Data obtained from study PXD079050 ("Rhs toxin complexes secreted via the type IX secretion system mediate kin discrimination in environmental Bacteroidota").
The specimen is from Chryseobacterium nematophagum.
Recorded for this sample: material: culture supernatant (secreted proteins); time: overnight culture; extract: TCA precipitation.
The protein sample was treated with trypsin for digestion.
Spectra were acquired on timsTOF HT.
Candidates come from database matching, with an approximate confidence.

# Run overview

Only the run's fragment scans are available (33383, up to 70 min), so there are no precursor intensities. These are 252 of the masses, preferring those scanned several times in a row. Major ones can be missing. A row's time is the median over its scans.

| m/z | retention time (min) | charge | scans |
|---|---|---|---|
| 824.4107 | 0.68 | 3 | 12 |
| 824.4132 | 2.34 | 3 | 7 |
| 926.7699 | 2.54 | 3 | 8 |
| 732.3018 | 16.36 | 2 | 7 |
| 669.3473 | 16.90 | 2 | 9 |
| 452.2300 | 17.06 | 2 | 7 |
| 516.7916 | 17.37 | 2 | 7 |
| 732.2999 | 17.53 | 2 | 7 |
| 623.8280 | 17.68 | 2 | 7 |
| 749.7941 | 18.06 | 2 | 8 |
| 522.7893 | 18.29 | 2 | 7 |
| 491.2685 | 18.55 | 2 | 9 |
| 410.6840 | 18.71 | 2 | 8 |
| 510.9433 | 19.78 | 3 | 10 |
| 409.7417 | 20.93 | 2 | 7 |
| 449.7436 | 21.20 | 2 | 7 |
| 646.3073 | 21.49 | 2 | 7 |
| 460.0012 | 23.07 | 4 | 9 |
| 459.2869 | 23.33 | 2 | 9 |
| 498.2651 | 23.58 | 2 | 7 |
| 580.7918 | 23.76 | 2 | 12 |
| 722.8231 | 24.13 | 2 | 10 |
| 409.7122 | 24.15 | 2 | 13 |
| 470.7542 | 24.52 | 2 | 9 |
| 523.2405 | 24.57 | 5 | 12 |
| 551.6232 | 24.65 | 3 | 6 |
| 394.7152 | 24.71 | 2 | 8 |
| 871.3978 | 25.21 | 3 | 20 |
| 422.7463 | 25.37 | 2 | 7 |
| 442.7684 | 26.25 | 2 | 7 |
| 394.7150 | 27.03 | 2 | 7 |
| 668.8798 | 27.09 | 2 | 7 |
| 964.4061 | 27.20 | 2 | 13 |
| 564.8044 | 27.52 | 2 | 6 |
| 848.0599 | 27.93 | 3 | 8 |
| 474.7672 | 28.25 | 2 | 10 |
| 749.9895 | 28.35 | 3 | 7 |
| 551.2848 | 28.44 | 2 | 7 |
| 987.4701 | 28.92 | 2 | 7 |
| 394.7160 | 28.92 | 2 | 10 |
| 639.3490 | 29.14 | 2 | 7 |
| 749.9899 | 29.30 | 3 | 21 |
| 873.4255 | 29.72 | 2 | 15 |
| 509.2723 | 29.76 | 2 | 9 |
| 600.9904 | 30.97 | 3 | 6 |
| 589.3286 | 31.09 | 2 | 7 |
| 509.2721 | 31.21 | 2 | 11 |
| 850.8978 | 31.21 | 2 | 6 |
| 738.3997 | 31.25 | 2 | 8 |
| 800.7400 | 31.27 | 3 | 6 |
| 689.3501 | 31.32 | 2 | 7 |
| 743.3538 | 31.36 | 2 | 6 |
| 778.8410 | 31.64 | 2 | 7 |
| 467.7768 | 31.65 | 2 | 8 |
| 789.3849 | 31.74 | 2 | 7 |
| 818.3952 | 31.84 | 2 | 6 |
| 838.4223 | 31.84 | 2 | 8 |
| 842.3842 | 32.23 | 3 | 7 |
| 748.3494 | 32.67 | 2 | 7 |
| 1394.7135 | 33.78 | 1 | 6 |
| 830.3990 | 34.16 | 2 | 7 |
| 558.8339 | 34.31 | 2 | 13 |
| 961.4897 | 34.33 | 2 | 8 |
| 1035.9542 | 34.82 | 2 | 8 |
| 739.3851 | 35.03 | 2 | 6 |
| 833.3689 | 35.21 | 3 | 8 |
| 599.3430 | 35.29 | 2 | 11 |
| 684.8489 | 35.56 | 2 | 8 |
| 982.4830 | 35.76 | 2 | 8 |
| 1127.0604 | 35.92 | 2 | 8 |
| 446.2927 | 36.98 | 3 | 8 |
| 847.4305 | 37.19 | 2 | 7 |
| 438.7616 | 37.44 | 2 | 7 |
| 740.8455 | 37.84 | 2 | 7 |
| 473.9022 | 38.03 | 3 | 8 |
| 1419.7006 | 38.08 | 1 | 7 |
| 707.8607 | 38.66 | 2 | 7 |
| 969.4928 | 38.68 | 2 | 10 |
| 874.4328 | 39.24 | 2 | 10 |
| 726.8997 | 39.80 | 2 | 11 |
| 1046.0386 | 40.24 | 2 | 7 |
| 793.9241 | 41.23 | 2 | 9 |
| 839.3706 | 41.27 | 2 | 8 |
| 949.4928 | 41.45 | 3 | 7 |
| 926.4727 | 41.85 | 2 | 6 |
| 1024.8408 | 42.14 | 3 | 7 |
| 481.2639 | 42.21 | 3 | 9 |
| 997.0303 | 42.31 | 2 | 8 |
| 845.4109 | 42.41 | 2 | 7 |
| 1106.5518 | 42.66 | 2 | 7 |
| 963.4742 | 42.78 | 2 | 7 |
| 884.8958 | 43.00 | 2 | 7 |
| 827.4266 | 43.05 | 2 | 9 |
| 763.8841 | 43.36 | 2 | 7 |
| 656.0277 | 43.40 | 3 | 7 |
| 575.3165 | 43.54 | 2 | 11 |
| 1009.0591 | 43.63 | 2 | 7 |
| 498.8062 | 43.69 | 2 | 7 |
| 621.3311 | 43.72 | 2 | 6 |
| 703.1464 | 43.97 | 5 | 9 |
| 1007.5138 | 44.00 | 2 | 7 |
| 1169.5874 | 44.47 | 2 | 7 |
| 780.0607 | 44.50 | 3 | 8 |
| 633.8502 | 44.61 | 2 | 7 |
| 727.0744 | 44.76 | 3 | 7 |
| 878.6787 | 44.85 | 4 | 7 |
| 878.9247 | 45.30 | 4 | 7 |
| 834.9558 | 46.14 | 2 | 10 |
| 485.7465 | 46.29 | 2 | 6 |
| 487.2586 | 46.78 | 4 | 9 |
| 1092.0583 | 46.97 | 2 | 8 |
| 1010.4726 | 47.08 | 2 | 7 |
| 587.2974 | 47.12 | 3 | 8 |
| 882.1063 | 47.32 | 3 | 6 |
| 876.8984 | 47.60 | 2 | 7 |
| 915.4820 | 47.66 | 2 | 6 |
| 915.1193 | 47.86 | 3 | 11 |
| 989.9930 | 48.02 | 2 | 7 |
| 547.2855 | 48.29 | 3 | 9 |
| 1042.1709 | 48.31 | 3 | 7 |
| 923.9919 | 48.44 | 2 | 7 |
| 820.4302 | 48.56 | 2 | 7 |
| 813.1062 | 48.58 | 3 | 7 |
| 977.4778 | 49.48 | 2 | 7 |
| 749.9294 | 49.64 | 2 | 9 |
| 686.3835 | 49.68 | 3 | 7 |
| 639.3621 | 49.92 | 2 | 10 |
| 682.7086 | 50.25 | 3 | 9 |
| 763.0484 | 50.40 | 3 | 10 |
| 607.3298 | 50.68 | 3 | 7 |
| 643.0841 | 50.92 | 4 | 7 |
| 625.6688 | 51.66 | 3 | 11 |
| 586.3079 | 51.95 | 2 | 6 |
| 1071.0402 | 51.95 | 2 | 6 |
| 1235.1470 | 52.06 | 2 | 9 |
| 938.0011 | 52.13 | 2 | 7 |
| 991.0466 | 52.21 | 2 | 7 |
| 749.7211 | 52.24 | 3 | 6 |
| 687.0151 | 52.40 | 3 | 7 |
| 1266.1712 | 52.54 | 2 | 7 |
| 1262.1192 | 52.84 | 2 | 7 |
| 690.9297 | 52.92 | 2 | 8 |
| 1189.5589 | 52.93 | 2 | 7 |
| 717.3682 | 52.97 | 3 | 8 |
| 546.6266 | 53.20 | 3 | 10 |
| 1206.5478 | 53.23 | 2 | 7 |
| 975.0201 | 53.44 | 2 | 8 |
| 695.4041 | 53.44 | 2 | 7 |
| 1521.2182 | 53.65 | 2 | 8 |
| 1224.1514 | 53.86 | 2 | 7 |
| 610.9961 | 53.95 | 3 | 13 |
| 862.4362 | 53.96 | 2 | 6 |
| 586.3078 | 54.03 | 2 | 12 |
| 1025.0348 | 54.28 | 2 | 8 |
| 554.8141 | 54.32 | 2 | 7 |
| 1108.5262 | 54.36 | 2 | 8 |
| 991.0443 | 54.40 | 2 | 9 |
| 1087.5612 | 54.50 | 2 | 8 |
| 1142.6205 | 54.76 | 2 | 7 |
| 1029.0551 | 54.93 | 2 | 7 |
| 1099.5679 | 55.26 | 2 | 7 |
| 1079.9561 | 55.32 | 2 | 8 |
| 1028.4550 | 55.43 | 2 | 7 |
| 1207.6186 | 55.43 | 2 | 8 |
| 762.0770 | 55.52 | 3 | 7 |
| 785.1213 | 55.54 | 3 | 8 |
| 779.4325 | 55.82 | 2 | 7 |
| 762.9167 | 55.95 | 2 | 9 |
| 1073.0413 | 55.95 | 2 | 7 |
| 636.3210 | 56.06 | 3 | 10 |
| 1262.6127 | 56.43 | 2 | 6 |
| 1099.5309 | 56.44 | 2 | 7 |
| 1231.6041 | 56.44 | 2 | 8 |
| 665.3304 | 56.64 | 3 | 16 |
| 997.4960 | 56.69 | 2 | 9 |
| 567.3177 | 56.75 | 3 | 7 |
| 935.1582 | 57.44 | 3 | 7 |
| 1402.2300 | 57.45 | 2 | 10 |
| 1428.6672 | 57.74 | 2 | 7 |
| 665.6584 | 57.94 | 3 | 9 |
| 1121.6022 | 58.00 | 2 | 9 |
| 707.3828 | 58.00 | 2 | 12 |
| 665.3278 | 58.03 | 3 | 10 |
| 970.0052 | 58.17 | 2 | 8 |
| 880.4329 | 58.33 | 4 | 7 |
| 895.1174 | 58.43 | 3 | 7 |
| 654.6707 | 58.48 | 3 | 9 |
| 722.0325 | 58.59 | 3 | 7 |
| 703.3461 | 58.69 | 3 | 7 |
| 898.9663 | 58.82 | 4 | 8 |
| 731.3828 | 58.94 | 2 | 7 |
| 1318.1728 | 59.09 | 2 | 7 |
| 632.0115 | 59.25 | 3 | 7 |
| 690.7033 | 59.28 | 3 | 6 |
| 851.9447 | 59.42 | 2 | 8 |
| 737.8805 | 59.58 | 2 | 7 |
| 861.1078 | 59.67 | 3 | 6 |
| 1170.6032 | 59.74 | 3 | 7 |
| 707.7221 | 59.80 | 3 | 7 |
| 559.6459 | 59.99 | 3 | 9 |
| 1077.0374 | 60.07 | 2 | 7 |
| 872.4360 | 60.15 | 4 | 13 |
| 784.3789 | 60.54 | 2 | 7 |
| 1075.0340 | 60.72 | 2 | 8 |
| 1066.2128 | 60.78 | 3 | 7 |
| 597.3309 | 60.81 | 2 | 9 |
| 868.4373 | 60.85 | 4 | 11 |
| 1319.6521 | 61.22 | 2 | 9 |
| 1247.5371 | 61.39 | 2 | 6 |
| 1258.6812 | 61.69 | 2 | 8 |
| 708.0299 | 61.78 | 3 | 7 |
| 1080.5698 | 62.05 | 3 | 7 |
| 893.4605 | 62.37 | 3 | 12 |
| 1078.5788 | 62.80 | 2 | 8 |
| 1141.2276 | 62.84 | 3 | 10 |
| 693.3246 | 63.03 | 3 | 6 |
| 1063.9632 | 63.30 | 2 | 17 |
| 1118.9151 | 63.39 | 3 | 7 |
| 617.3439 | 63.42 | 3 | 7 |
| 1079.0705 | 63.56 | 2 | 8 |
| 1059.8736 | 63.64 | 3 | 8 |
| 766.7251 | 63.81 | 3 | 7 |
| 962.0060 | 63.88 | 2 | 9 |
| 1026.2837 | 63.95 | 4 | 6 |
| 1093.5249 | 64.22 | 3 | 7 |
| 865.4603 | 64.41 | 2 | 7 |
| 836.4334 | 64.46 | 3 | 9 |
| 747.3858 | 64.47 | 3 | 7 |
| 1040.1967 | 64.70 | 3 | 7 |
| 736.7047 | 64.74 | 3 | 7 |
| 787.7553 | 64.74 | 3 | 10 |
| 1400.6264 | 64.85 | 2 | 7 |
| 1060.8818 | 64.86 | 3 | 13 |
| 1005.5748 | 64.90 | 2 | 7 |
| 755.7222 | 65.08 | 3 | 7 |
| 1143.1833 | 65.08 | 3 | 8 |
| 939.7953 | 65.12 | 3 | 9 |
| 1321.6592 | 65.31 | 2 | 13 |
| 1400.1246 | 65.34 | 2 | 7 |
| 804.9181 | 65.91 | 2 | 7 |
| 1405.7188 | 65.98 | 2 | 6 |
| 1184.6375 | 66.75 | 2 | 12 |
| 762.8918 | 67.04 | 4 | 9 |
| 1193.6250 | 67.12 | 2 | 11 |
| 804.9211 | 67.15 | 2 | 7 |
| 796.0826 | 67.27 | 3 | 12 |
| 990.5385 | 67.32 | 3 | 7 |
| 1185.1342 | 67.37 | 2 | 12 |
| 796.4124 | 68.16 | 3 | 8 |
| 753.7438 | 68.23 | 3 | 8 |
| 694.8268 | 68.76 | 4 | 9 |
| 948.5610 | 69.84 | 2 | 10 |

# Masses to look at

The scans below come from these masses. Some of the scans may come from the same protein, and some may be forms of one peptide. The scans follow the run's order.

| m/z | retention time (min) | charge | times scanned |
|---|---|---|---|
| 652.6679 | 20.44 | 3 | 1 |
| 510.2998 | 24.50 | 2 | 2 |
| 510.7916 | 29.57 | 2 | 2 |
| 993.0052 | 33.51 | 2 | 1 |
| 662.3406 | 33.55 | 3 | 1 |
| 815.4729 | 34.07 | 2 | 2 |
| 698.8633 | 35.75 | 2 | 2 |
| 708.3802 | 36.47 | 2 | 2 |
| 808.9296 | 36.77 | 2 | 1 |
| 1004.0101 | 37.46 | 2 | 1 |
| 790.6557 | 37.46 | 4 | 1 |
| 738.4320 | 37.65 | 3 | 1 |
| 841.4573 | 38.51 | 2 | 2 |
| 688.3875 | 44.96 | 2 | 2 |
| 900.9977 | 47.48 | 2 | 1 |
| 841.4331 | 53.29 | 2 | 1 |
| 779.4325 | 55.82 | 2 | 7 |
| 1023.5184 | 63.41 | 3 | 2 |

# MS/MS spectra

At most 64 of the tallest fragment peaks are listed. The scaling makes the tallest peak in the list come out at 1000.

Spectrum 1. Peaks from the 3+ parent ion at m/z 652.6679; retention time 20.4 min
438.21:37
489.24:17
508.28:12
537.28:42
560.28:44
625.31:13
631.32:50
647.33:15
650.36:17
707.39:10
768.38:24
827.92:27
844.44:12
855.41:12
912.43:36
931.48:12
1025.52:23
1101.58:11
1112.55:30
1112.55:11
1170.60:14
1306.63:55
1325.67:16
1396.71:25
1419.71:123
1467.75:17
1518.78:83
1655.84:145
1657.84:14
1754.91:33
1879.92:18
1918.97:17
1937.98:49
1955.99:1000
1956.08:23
Fragment ions: nothing assigned
Candidate: no reliable match

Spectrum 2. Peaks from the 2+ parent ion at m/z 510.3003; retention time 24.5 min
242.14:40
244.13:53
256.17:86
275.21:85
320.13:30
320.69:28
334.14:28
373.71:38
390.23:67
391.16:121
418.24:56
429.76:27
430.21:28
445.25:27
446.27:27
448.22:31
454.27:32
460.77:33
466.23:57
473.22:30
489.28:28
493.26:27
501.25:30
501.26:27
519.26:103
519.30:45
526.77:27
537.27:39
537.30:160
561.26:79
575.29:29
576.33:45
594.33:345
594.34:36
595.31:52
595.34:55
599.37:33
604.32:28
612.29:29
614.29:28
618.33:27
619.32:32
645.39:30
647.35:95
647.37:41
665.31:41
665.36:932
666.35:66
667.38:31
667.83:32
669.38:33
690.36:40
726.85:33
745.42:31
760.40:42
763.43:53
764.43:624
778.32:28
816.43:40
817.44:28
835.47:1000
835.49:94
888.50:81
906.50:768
Fragment ions: 275.21 = y2, 390.23 = y3, 537.30 = y4, 594.33 = y5, 665.36 = y6, 764.43 = y7, 835.47 = y8, 418.24 = y8(2+), 906.50 = y9, 256.17 = b3, 519.30 = y4-18, 576.33 = y5-18, 647.35 = y6-18, 373.71 = y7-18(2+), 817.44 = y8-18, 888.50 = y9-18, 244.13 = internal DK, 391.16 = internal AGFD, 448.22 = internal GFDK
Candidate: IAAVAGFDKK, 0.99
From: TetR/AcrR family transcriptional regulator (D1631_09950, A0A3M7TF65)

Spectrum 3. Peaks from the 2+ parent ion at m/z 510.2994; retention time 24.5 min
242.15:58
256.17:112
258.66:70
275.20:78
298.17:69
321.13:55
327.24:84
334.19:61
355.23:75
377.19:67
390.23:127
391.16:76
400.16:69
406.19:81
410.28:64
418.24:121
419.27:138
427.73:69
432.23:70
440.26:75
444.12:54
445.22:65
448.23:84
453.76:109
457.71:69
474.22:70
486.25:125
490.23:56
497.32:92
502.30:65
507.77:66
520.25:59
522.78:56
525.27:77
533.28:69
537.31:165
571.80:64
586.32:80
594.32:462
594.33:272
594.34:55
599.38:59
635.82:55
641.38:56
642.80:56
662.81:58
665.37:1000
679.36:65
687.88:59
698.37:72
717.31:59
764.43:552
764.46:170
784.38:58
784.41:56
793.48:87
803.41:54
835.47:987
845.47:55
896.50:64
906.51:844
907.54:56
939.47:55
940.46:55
The same precursor as scan 2 and at about the same time. The peaks in common include scan 2's y3, y4, y5, y6, y7, y8, y8(2+) and y9.
Fragment ions: 275.20 = y2, 390.23 = y3, 537.31 = y4, 594.32 = y5, 665.37 = y6, 764.43 = y7, 835.47 = y8, 418.24 = y8(2+), 906.51 = y9, 453.76 = y9(2+), 256.17 = b3, 355.23 = b4, 242.15 = internal AAV, 391.16 = internal AGFD
Candidate: IAAVAGFDKK, 0.99
From: TetR/AcrR family transcriptional regulator (D1631_09950, A0A3M7TF65)

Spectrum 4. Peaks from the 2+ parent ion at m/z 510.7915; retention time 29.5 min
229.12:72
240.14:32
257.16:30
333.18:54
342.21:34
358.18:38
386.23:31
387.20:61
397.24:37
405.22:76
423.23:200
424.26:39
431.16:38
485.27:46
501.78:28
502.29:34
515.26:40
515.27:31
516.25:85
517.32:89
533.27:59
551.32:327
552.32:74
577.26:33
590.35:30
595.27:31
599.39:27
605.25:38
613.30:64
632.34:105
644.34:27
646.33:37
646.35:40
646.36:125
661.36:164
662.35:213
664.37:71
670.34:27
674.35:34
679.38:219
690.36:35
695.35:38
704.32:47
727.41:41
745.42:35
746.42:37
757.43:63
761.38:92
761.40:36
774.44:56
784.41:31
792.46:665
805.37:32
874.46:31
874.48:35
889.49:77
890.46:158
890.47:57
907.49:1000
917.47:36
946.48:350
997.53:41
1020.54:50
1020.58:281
Fragment ions: 423.23 = y3, 551.32 = y4, 679.38 = y5, 792.46 = y6, 907.49 = y7, 229.12 = b2, 342.21 = b3, 745.42 = b6, 874.46 = b7, 405.22 = y3-18, 661.36 = y5-18, 662.35 = y5-17, 774.44 = y6-18, 889.49 = y7-18, 890.46 = y7-17, 727.41 = b6-18, 501.78 = prec-18(2+), 502.29 = prec-17(2+), 1020.58 = prec, 257.16 = internal QK, 485.27 = internal DLQK, 517.32 = internal LQKF, 533.27 = internal QKFE
Candidate: LDLQKFEK, 0.99
From: DUF1343 domain-containing protein (D1632_07455, A0A3M7LBT8)

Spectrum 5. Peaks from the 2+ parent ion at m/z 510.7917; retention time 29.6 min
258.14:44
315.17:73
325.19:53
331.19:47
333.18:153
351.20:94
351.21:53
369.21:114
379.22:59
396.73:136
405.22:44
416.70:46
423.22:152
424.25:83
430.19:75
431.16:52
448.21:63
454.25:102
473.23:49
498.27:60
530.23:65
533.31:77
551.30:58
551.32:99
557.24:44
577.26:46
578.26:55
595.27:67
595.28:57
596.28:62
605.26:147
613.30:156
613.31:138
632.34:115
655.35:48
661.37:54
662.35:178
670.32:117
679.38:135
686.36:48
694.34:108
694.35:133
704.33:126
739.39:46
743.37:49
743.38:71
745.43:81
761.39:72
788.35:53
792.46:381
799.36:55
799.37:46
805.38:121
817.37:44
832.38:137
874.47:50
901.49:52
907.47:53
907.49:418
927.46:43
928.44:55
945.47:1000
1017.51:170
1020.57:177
The same precursor as scan 4 and at about the same time. Recurring here: scan 4's b6, b7, y3, y4, y5, y6 and y7.
Fragment ions: 423.22 = y3, 551.32 = y4, 679.38 = y5, 792.46 = y6, 396.73 = y6(2+), 907.49 = y7, 454.25 = y7(2+), 745.43 = b6, 874.47 = b7, 258.14 = y2-18, 533.31 = y4-18, 661.37 = y5-18, 662.35 = y5-17, 331.19 = y5-18(2+), 1020.57 = prec
Candidate: LDLQKFEK, 0.99
From: DUF1343 domain-containing protein (D1632_07455, A0A3M7LBT8)

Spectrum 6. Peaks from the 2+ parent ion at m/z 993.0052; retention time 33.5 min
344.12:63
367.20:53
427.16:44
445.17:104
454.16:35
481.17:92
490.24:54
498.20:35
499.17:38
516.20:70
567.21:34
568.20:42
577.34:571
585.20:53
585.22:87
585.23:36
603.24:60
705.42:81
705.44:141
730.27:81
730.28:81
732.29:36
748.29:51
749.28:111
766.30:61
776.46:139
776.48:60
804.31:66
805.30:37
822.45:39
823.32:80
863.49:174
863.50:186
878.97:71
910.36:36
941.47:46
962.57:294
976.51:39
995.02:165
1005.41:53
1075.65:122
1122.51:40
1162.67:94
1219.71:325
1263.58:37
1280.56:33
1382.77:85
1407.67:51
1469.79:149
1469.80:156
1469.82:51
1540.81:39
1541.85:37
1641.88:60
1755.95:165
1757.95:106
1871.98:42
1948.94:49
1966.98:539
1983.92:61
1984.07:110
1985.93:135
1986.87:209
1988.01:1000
Fragment ions: 367.20 = y3, 577.34 = y5, 705.42 = y6, 776.46 = y7, 863.50 = y8, 962.57 = y9, 1075.65 = y10, 1162.67 = y11, 1219.71 = y12, 1382.77 = y13, 1469.80 = y14, 1540.81 = y15, 1641.88 = y16, 1755.95 = y17, 344.12 = b3, 445.17 = b4, 516.20 = b5, 603.24 = b6, 766.30 = b7, 823.32 = b8, 910.36 = b9, 1122.51 = b11, 1280.56 = b13, 427.16 = b4-18, 498.20 = b5-18, 499.17 = b5-17, 585.22 = b6-18, 748.29 = b7-18, 749.28 = b7-17, 805.30 = b8-18, 1005.41 = b10-18
Candidate: NDNTASYGSIVSAKPIGYK, 0.99
From: N-acetylmuramoyl-L-alanine amidase (D1632_14775, A0A3M7L9E0)

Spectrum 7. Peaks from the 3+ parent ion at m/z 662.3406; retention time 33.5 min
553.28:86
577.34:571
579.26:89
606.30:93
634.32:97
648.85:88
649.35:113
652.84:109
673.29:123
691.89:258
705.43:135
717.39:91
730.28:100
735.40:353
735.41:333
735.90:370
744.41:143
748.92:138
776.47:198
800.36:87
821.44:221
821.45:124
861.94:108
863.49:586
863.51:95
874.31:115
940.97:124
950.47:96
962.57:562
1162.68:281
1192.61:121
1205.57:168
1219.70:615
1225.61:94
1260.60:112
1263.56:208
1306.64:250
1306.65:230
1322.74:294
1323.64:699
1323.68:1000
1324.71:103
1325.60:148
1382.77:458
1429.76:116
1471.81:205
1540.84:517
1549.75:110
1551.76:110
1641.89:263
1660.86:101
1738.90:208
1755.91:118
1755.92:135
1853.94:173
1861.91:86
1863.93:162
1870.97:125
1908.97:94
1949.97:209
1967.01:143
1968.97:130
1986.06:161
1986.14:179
Same neutral mass as scan 6, at another charge and at about the same time. Shared peaks include scan 6's y8, y9, y11, y12, y13, y15, y16 and y17.
Fragment ions: 577.34 = y5, 705.43 = y6, 776.47 = y7, 863.49 = y8, 962.57 = y9, 1162.68 = y11, 1219.70 = y12, 1382.77 = y13, 691.89 = y13(2+), 735.40 = y14(2+), 1540.84 = y15, 1641.89 = y16, 821.44 = y16(2+), 1755.92 = y17, 1870.97 = y18, 1738.90 = y17-17, 1853.94 = y18-17, 1263.56 = b13-17, 735.90 = y14(2+) iso1
Candidate: NDNTASYGSIVSAKPIGYK, 0.99
From: N-acetylmuramoyl-L-alanine amidase (D1632_14775, A0A3M7L9E0)

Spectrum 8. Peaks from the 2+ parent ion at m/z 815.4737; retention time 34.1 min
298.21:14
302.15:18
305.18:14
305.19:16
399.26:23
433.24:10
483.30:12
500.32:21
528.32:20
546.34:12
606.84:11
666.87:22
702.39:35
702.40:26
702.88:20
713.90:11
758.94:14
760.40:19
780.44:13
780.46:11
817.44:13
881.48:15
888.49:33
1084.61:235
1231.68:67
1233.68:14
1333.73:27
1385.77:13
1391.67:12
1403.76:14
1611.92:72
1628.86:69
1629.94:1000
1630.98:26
Fragment ions: 305.18 = y3, 760.40 = y7, 888.49 = y8, 1084.61 = y10, 1231.68 = y11, 666.87 = y12(2+), 1403.76 = y13, 702.39 = y13(2+), 758.94 = y14(2+), 298.21 = b3, 399.26 = b4, 546.34 = b5, 606.84 = b11(2+), 713.90 = b13(2+), 1385.77 = y13-18, 528.32 = b5-18, 1629.94 = prec, 433.24 = internal IATF
Candidate: LIATFPVKNNNITGK, 0.99
From: Uncharacterized protein (D1632_13190, A0A3M7L745)

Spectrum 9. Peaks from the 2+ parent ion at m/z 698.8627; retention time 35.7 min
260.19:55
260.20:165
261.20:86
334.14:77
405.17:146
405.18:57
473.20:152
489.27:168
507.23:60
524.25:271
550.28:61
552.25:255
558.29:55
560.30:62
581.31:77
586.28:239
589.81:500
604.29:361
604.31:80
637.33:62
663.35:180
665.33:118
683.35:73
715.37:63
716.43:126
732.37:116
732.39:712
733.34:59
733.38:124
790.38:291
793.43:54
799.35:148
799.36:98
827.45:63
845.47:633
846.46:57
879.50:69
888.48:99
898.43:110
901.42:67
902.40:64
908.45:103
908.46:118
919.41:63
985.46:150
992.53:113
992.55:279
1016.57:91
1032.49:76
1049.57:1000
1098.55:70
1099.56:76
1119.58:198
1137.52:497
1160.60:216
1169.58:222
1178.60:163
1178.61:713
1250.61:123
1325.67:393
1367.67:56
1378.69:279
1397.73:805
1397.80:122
Fragment ions: 260.20 = y2, 489.27 = y4, 604.29 = y5, 732.39 = y6, 845.47 = y7, 992.55 = y8, 1049.57 = y9, 1178.61 = y10, 589.81 = y10(2+), 1325.67 = y11, 663.35 = y11(2+), 405.17 = b4, 552.25 = b5, 665.33 = b6, 793.43 = b7, 908.45 = b8, 1137.52 = b10, 1250.61 = b11, 586.28 = y5-18, 715.37 = y6-17, 827.45 = y7-18, 1160.60 = y10-18, 524.25 = a5, 637.33 = a6, 473.20 = internal KDND
Candidate: AFEGFIKDNDLK, 0.99
From: Uncharacterized protein (D1632_13190, A0A3M7L745)

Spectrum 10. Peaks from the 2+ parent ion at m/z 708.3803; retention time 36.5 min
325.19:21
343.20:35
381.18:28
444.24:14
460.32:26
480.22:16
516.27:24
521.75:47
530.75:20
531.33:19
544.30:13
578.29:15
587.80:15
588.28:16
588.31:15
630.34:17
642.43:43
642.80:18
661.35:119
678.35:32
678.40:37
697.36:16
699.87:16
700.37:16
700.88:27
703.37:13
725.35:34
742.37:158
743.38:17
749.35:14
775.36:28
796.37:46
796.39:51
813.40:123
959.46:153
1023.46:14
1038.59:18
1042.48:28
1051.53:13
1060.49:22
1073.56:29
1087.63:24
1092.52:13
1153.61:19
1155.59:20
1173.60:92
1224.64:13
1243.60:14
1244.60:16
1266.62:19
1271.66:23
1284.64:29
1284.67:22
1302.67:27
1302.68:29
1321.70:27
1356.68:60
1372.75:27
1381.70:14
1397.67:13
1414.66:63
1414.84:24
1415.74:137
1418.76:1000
Fragment ions: 516.27 = y4, 742.37 = y6, 813.40 = y7, 1073.56 = y9, 1302.67 = y11, 343.20 = b3, 796.37 = y7-17, 325.19 = b3-18, 1415.74 = prec
Candidate: IQTIFAPEHGFR, 0.99
From: DUF1343 domain-containing protein (D1632_07455, A0A3M7LBT8)

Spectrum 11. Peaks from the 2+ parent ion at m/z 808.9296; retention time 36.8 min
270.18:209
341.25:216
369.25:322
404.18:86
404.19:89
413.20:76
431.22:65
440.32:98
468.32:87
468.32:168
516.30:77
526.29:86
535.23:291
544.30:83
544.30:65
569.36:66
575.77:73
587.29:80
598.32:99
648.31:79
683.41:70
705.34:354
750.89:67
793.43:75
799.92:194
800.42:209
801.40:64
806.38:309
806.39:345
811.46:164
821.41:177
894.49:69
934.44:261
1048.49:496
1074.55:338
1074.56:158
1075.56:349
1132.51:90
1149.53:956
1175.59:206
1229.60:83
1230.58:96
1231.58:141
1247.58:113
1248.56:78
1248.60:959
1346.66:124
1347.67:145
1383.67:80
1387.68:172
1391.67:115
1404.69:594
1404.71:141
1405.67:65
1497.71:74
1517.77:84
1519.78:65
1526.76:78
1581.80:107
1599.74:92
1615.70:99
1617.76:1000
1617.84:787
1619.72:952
Fragment ions: 404.19 = y3, 535.23 = y4, 648.31 = y5, 705.34 = y6, 806.38 = y7, 934.44 = y8, 1048.49 = y9, 1149.53 = y10, 1248.60 = y11, 1347.67 = y12, 1404.69 = y13, 1517.77 = y14, 270.18 = b3, 369.25 = b4, 468.32 = b5, 569.36 = b6, 683.41 = b7, 811.46 = b8, 1132.51 = y10-17, 1230.58 = y11-18, 1231.58 = y11-17, 1387.68 = y13-17, 750.89 = y14-17(2+), 894.49 = b9-18, 341.25 = a4, 440.32 = a5, 799.92 = prec-18(2+), 800.42 = prec-17(2+)
Candidate: VIGVVTNQTGLMNDR, 0.99
From: DUF1343 domain-containing protein (D1632_07455, A0A3M7LBT8)
Looks chimeric with: ILSETPGVVVM[Oxidation]DDVK [z=2] - 544.30 = b5, 821.41 = y7, 1074.55 = y10, 1175.59 = y11, 1391.67 = y13

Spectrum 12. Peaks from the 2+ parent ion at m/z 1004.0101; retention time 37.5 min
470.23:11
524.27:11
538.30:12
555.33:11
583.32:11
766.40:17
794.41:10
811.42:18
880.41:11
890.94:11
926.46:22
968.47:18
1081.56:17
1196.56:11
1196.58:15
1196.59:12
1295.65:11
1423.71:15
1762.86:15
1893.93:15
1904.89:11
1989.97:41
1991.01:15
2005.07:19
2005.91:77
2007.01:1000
Fragment ions: 524.27 = y4, 766.40 = y7, 968.47 = y9, 1081.56 = y10, 1196.58 = y11, 1295.65 = y12, 1893.93 = y17, 470.23 = b4, 583.32 = b5, 811.42 = b7, 926.46 = b8, 1762.86 = y16-17, 794.41 = b7-17, 2007.01 = prec
Candidate: INQNIEVDLSDGGKEFTK, 0.90
From: TetR/AcrR family transcriptional regulator (D1631_09950, A0A3M7TF65)

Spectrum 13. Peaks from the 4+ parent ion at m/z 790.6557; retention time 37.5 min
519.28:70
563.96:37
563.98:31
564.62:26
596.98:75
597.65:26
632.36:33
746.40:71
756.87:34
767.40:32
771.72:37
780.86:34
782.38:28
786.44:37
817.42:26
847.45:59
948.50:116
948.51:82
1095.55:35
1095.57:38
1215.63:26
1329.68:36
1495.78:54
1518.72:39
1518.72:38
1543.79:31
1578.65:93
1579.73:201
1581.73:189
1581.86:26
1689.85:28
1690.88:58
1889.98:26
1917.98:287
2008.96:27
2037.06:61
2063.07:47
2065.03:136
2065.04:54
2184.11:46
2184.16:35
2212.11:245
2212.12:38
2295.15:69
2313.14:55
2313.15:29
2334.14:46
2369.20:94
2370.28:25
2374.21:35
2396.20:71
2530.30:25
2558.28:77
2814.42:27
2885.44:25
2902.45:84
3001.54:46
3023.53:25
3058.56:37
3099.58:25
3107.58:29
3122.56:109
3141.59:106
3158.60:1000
Fragment ions: 519.28 = y5, 632.36 = y6, 746.40 = y7, 847.45 = y8, 948.50 = y9, 1095.57 = y10, 2008.96 = y18, 2558.28 = y23, 2902.45 = y26, 3001.54 = y27, 3058.56 = y28, 1495.78 = b14, 1689.85 = b16, 563.96 = b16(3+), 596.98 = b17(3+), 1917.98 = b18, 2065.03 = b19, 2212.11 = b20, 2313.15 = b21, 771.72 = b21(3+), 2885.44 = y26-17, 2295.15 = b21-18, 2396.20 = b22-18, 1889.98 = a18, 2184.11 = a20
Candidate: TGVSEKPKPQVTNEHGVEFFTTNIGDVTK, 0.99
From: N-acetylmuramoyl-L-alanine amidase (D1632_14775, A0A3M7L9E0)

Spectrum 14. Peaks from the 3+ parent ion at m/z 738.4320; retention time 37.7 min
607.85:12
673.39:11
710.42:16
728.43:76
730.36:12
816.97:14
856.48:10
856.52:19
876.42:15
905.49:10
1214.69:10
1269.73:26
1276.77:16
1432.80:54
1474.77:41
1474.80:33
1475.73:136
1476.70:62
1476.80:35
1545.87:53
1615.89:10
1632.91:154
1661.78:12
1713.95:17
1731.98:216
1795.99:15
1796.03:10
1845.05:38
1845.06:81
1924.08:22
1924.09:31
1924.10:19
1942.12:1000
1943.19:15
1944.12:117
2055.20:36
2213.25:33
Fragment ions: 728.43 = y7, 856.52 = y8, 1269.73 = y12, 1432.80 = y13, 1545.87 = y14, 1632.91 = y15, 1731.98 = y16, 1845.06 = y17, 1942.12 = y18, 2055.20 = y19, 710.42 = y7-18, 1615.89 = y15-17, 1924.10 = y18-18, 673.39 = internal PIVSLY
Candidate: TGIPIVSLYGNNKKPTAAQLK, 0.99
From: DUF1343 domain-containing protein (D1632_07455, A0A3M7LBT8)

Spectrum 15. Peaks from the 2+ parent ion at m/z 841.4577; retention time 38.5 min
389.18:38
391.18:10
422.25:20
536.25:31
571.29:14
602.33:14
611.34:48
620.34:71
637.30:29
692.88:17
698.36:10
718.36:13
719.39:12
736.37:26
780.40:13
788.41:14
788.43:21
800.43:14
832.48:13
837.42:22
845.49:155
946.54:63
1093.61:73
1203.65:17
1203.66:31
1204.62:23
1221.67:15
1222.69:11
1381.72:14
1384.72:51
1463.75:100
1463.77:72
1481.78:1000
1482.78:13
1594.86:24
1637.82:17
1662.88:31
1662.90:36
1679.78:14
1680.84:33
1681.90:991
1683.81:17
Fragment ions: 422.25 = y4, 620.34 = y6, 845.49 = y8, 946.54 = y9, 1093.61 = y10, 1221.67 = y11, 611.34 = y11(2+), 1384.72 = y12, 692.88 = y12(2+), 1481.78 = y13, 1594.86 = y14, 736.37 = b6, 837.42 = b7, 602.33 = y6-18, 1203.66 = y11-18, 1463.77 = y13-18, 571.29 = b5-18, 718.36 = b6-18, 1681.90 = prec, 389.18 = internal PYQ, 536.25 = internal PYQF, 637.30 = internal PYQFT, 1482.78 = y13 iso1
Candidate: SLPYQFTPKPTFGAK, 0.99
From: DUF1343 domain-containing protein (D1632_07455, A0A3M7LBT8)

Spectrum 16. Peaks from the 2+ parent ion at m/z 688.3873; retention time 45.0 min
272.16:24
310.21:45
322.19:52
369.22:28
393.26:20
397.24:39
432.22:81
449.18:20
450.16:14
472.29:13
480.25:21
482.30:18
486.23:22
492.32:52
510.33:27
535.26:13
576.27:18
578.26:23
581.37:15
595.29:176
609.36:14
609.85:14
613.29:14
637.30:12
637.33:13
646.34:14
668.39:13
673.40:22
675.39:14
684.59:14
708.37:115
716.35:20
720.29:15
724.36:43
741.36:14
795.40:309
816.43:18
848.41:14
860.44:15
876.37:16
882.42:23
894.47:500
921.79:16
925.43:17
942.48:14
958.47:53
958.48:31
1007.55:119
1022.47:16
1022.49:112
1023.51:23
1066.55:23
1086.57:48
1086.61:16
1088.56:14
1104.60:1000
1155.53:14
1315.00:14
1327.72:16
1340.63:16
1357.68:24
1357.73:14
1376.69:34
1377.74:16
Compared with scan 14, this peptide measures about 837.51 Da lighter. Moved by the same mass: that scan's y12 to 432.22 (y4 here), y13 to 595.29 (y5 here), y14 to 708.37 (y6 here), y15 to 795.40 (y7 here), y16 to 894.47 (y8 here).
Fragment ions: 432.22 = y4, 595.29 = y5, 708.37 = y6, 795.40 = y7, 894.47 = y8, 1007.55 = y9, 1104.60 = y10, 272.16 = b3, 369.22 = b4, 482.30 = b5, 581.37 = b6, 668.39 = b7, 578.26 = y5-17, 1086.61 = y10-18, 310.21 = internal PIV, 510.33 = internal PIVSL
Candidate: TGIPIVSLYGNNK, 0.99
From: DUF1343 domain-containing protein (D1632_07455, A0A3M7LBT8)

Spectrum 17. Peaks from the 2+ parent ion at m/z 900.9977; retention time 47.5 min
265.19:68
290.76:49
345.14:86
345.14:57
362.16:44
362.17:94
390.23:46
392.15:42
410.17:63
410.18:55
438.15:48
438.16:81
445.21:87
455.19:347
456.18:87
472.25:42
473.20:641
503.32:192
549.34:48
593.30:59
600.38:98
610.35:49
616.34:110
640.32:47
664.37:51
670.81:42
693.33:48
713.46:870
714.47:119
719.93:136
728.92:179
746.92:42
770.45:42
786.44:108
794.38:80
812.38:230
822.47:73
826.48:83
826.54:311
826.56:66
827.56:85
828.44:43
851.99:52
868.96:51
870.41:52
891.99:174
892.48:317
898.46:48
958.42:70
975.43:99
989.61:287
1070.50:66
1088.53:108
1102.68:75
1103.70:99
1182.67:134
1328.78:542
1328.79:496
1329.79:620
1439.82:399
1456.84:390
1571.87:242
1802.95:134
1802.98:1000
Fragment ions: 503.32 = y4, 713.46 = y6, 826.54 = y7, 989.61 = y8, 1102.68 = y9, 1328.78 = y11, 1456.84 = y12, 728.92 = y12(2+), 1571.87 = y13, 786.44 = y13(2+), 345.14 = b4, 473.20 = b5, 812.38 = b8, 975.43 = b9, 1088.53 = b10, 1439.82 = y12-17, 719.93 = y12-18(2+), 455.19 = b5-18, 456.18 = b5-17, 794.38 = b8-18, 958.42 = b9-17, 1070.50 = b10-18, 445.21 = a5, 891.99 = prec-18(2+), 892.48 = prec-17(2+), 1329.79 = y11 iso1
Candidate: TGADQPELYLPLLKDK, 0.99
From: DUF1343 domain-containing protein (D1632_07455, A0A3M7LBT8)

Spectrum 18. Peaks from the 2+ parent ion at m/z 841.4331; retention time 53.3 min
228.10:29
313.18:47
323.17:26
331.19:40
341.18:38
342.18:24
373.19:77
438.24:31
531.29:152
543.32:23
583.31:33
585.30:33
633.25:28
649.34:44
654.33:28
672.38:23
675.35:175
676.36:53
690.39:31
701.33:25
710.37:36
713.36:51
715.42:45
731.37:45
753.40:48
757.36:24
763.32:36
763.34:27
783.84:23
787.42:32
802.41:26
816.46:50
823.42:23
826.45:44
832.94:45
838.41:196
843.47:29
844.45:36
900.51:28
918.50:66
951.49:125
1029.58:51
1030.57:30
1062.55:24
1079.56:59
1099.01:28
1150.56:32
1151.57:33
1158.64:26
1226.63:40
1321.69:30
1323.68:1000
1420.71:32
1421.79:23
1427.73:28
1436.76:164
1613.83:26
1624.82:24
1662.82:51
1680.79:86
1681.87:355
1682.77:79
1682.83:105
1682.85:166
Fragment ions: 531.29 = y4, 675.35 = y6, 838.41 = y7, 951.49 = y8, 1079.56 = y9, 1226.63 = y10, 1323.68 = y11, 1436.76 = y12, 1624.82 = y14, 731.37 = b7, 844.45 = b8, 1151.57 = b11, 710.37 = y12-17(2+), 753.40 = y13-18(2+), 228.10 = b3-18, 341.18 = b4-18, 438.24 = b5-18, 585.30 = b6-18, 713.36 = b7-18, 826.45 = b8-18, 816.46 = a8, 373.19 = internal PFQ, 649.34 = internal PFQIY
Candidate: GTSLPFQIYGSPWTK, 0.99
From: DUF1343 domain-containing protein (D1632_07455, A0A3M7LBT8)

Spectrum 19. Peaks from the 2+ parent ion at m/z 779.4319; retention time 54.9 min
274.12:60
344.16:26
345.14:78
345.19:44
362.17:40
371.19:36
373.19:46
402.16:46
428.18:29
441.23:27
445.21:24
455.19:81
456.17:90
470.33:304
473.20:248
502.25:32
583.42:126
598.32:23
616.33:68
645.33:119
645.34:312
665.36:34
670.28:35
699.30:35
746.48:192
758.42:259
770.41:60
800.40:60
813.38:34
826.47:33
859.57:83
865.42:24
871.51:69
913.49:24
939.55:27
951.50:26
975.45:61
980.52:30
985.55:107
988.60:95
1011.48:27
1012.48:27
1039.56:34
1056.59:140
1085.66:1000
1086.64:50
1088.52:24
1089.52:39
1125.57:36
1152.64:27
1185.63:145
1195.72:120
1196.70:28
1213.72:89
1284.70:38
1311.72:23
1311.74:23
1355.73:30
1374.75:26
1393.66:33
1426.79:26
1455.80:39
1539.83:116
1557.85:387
Compared with scan 17, the neutral mass is about 243.13 Da lighter. Recurring here: that scan's b4, b5, b9 and b10. Shifted by that mass: scan 17's y6 to 470.33 (y4 here), y7 to 583.42 (y5 here), y8 to 746.48 (y6 here), y11 to 1085.66 (y9 here), y12 to 1213.72 (y10 here).
Fragment ions: 470.33 = y4, 583.42 = y5, 746.48 = y6, 859.57 = y7, 988.60 = y8, 1085.66 = y9, 1213.72 = y10, 345.14 = b4, 473.20 = b5, 699.30 = b7, 975.45 = b9, 1088.52 = b10, 1195.72 = y10-18, 1196.70 = y10-17, 1311.72 = y11-17, 455.19 = b5-18, 456.17 = b5-17, 445.21 = a5, 1557.85 = prec, 616.33 = internal PELYL
Candidate: TGADQPELYLPLLK, 0.99
From: DUF1343 domain-containing protein (D1632_07455, A0A3M7LBT8)

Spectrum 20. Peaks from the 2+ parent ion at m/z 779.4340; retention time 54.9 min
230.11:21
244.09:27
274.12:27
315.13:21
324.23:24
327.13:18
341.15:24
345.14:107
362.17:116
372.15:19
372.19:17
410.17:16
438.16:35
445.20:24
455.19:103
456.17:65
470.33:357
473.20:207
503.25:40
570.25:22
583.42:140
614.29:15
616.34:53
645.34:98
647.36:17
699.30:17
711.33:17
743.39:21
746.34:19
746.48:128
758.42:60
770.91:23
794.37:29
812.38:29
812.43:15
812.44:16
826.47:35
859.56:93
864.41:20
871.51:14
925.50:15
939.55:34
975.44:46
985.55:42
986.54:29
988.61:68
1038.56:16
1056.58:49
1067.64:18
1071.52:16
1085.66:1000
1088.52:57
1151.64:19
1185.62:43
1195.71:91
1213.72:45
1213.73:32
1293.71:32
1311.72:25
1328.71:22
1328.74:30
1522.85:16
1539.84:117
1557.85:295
Same precursor as scan 19 and at about the same time. The peaks in common include scan 19's b10, y4, y5, y6, y7, y8, y9 and y10.
Fragment ions: 470.33 = y4, 583.42 = y5, 746.48 = y6, 859.56 = y7, 988.61 = y8, 1085.66 = y9, 1213.72 = y10, 1328.74 = y11, 230.11 = b3, 345.14 = b4, 473.20 = b5, 570.25 = b6, 699.30 = b7, 812.38 = b8, 975.44 = b9, 1088.52 = b10, 1067.64 = y9-18, 1195.71 = y10-18, 1311.72 = y11-17, 327.13 = b4-18, 455.19 = b5-18, 456.17 = b5-17, 794.37 = b8-18, 445.20 = a5, 770.91 = prec-17(2+), 1557.85 = prec, 244.09 = internal DQ, 315.13 = internal ADQ, 324.23 = internal LPL, 341.15 = internal DQP, 372.15 = internal GADQ, 503.25 = internal PELY, 616.34 = internal PELYL
Candidate: TGADQPELYLPLLK, 0.99
From: DUF1343 domain-containing protein (D1632_07455, A0A3M7LBT8)

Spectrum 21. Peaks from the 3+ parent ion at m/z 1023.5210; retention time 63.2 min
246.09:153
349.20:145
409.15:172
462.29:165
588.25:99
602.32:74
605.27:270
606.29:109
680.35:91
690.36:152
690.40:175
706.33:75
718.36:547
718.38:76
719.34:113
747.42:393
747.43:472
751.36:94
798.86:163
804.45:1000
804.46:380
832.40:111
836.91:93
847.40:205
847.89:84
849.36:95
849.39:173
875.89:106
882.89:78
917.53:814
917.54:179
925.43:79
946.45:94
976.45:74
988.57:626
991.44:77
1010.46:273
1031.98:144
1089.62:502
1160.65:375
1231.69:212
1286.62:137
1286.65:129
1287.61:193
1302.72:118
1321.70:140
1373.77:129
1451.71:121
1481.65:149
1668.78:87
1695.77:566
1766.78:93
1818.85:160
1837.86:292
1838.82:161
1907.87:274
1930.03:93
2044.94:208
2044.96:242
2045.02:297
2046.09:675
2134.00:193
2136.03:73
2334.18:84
Fragment ions: nothing assigned
Candidate: unassigned

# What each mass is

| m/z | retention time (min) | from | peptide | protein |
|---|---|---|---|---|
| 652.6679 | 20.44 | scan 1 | unassigned | - |
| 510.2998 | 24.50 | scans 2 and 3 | IAAVAGFDKK | TetR/AcrR family transcriptional regulator (A0A3M7TF65) |
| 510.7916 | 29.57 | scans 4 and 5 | LDLQKFEK | DUF1343 domain-containing protein (A0A3M7LBT8) |
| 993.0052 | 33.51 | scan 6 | NDNTASYGSIVSAKPIGYK | N-acetylmuramoyl-L-alanine amidase (A0A3M7L9E0) |
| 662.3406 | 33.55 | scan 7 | NDNTASYGSIVSAKPIGYK | N-acetylmuramoyl-L-alanine amidase (A0A3M7L9E0) |
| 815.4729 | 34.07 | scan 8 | LIATFPVKNNNITGK | Uncharacterized protein (A0A3M7L745) |
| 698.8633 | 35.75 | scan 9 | AFEGFIKDNDLK | Uncharacterized protein (A0A3M7L745) |
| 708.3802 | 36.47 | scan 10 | IQTIFAPEHGFR | DUF1343 domain-containing protein (A0A3M7LBT8) |
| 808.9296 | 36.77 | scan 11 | VIGVVTNQTGLMNDR | DUF1343 domain-containing protein (A0A3M7LBT8) |
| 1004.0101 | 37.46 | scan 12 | INQNIEVDLSDGGKEFTK | TetR/AcrR family transcriptional regulator (A0A3M7TF65) |
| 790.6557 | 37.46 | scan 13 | TGVSEKPKPQVTNEHGVEFFTTNIGDVTK | N-acetylmuramoyl-L-alanine amidase (A0A3M7L9E0) |
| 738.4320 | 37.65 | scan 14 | TGIPIVSLYGNNKKPTAAQLK | DUF1343 domain-containing protein (A0A3M7LBT8) |
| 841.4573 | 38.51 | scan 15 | SLPYQFTPKPTFGAK | DUF1343 domain-containing protein (A0A3M7LBT8) |
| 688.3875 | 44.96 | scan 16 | TGIPIVSLYGNNK | DUF1343 domain-containing protein (A0A3M7LBT8) |
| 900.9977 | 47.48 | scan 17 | TGADQPELYLPLLKDK | DUF1343 domain-containing protein (A0A3M7LBT8) |
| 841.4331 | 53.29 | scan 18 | GTSLPFQIYGSPWTK | DUF1343 domain-containing protein (A0A3M7LBT8) |
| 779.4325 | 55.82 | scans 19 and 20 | TGADQPELYLPLLK | DUF1343 domain-containing protein (A0A3M7LBT8) |
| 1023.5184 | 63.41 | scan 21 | unassigned | - |

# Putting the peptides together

- Scans 2, 3 and 12: 2 peptides of TetR/AcrR family transcriptional regulator (D1631_09950, A0A3M7TF65). These scans cover residues 41-50 and 76-93 of its 207 residues.
- Scans 4, 5, 10, 11, 14, 15, 16, 17, 18, 19 and 20: 9 peptides of DUF1343 domain-containing protein (D1632_07455, A0A3M7LBT8). These scans cover residues 36-66, 80-91, 108-128, 274-303 and 381-388 of its 398 residues.
- Scans 6, 7 and 13: 2 peptides of N-acetylmuramoyl-L-alanine amidase (D1632_14775, A0A3M7L9E0). These scans cover residues 43-90 of its 341 residues.
- Scans 8 and 9: 2 peptides of Uncharacterized protein (D1632_13190, A0A3M7L745). These scans cover residues 49-75 of its 342 residues.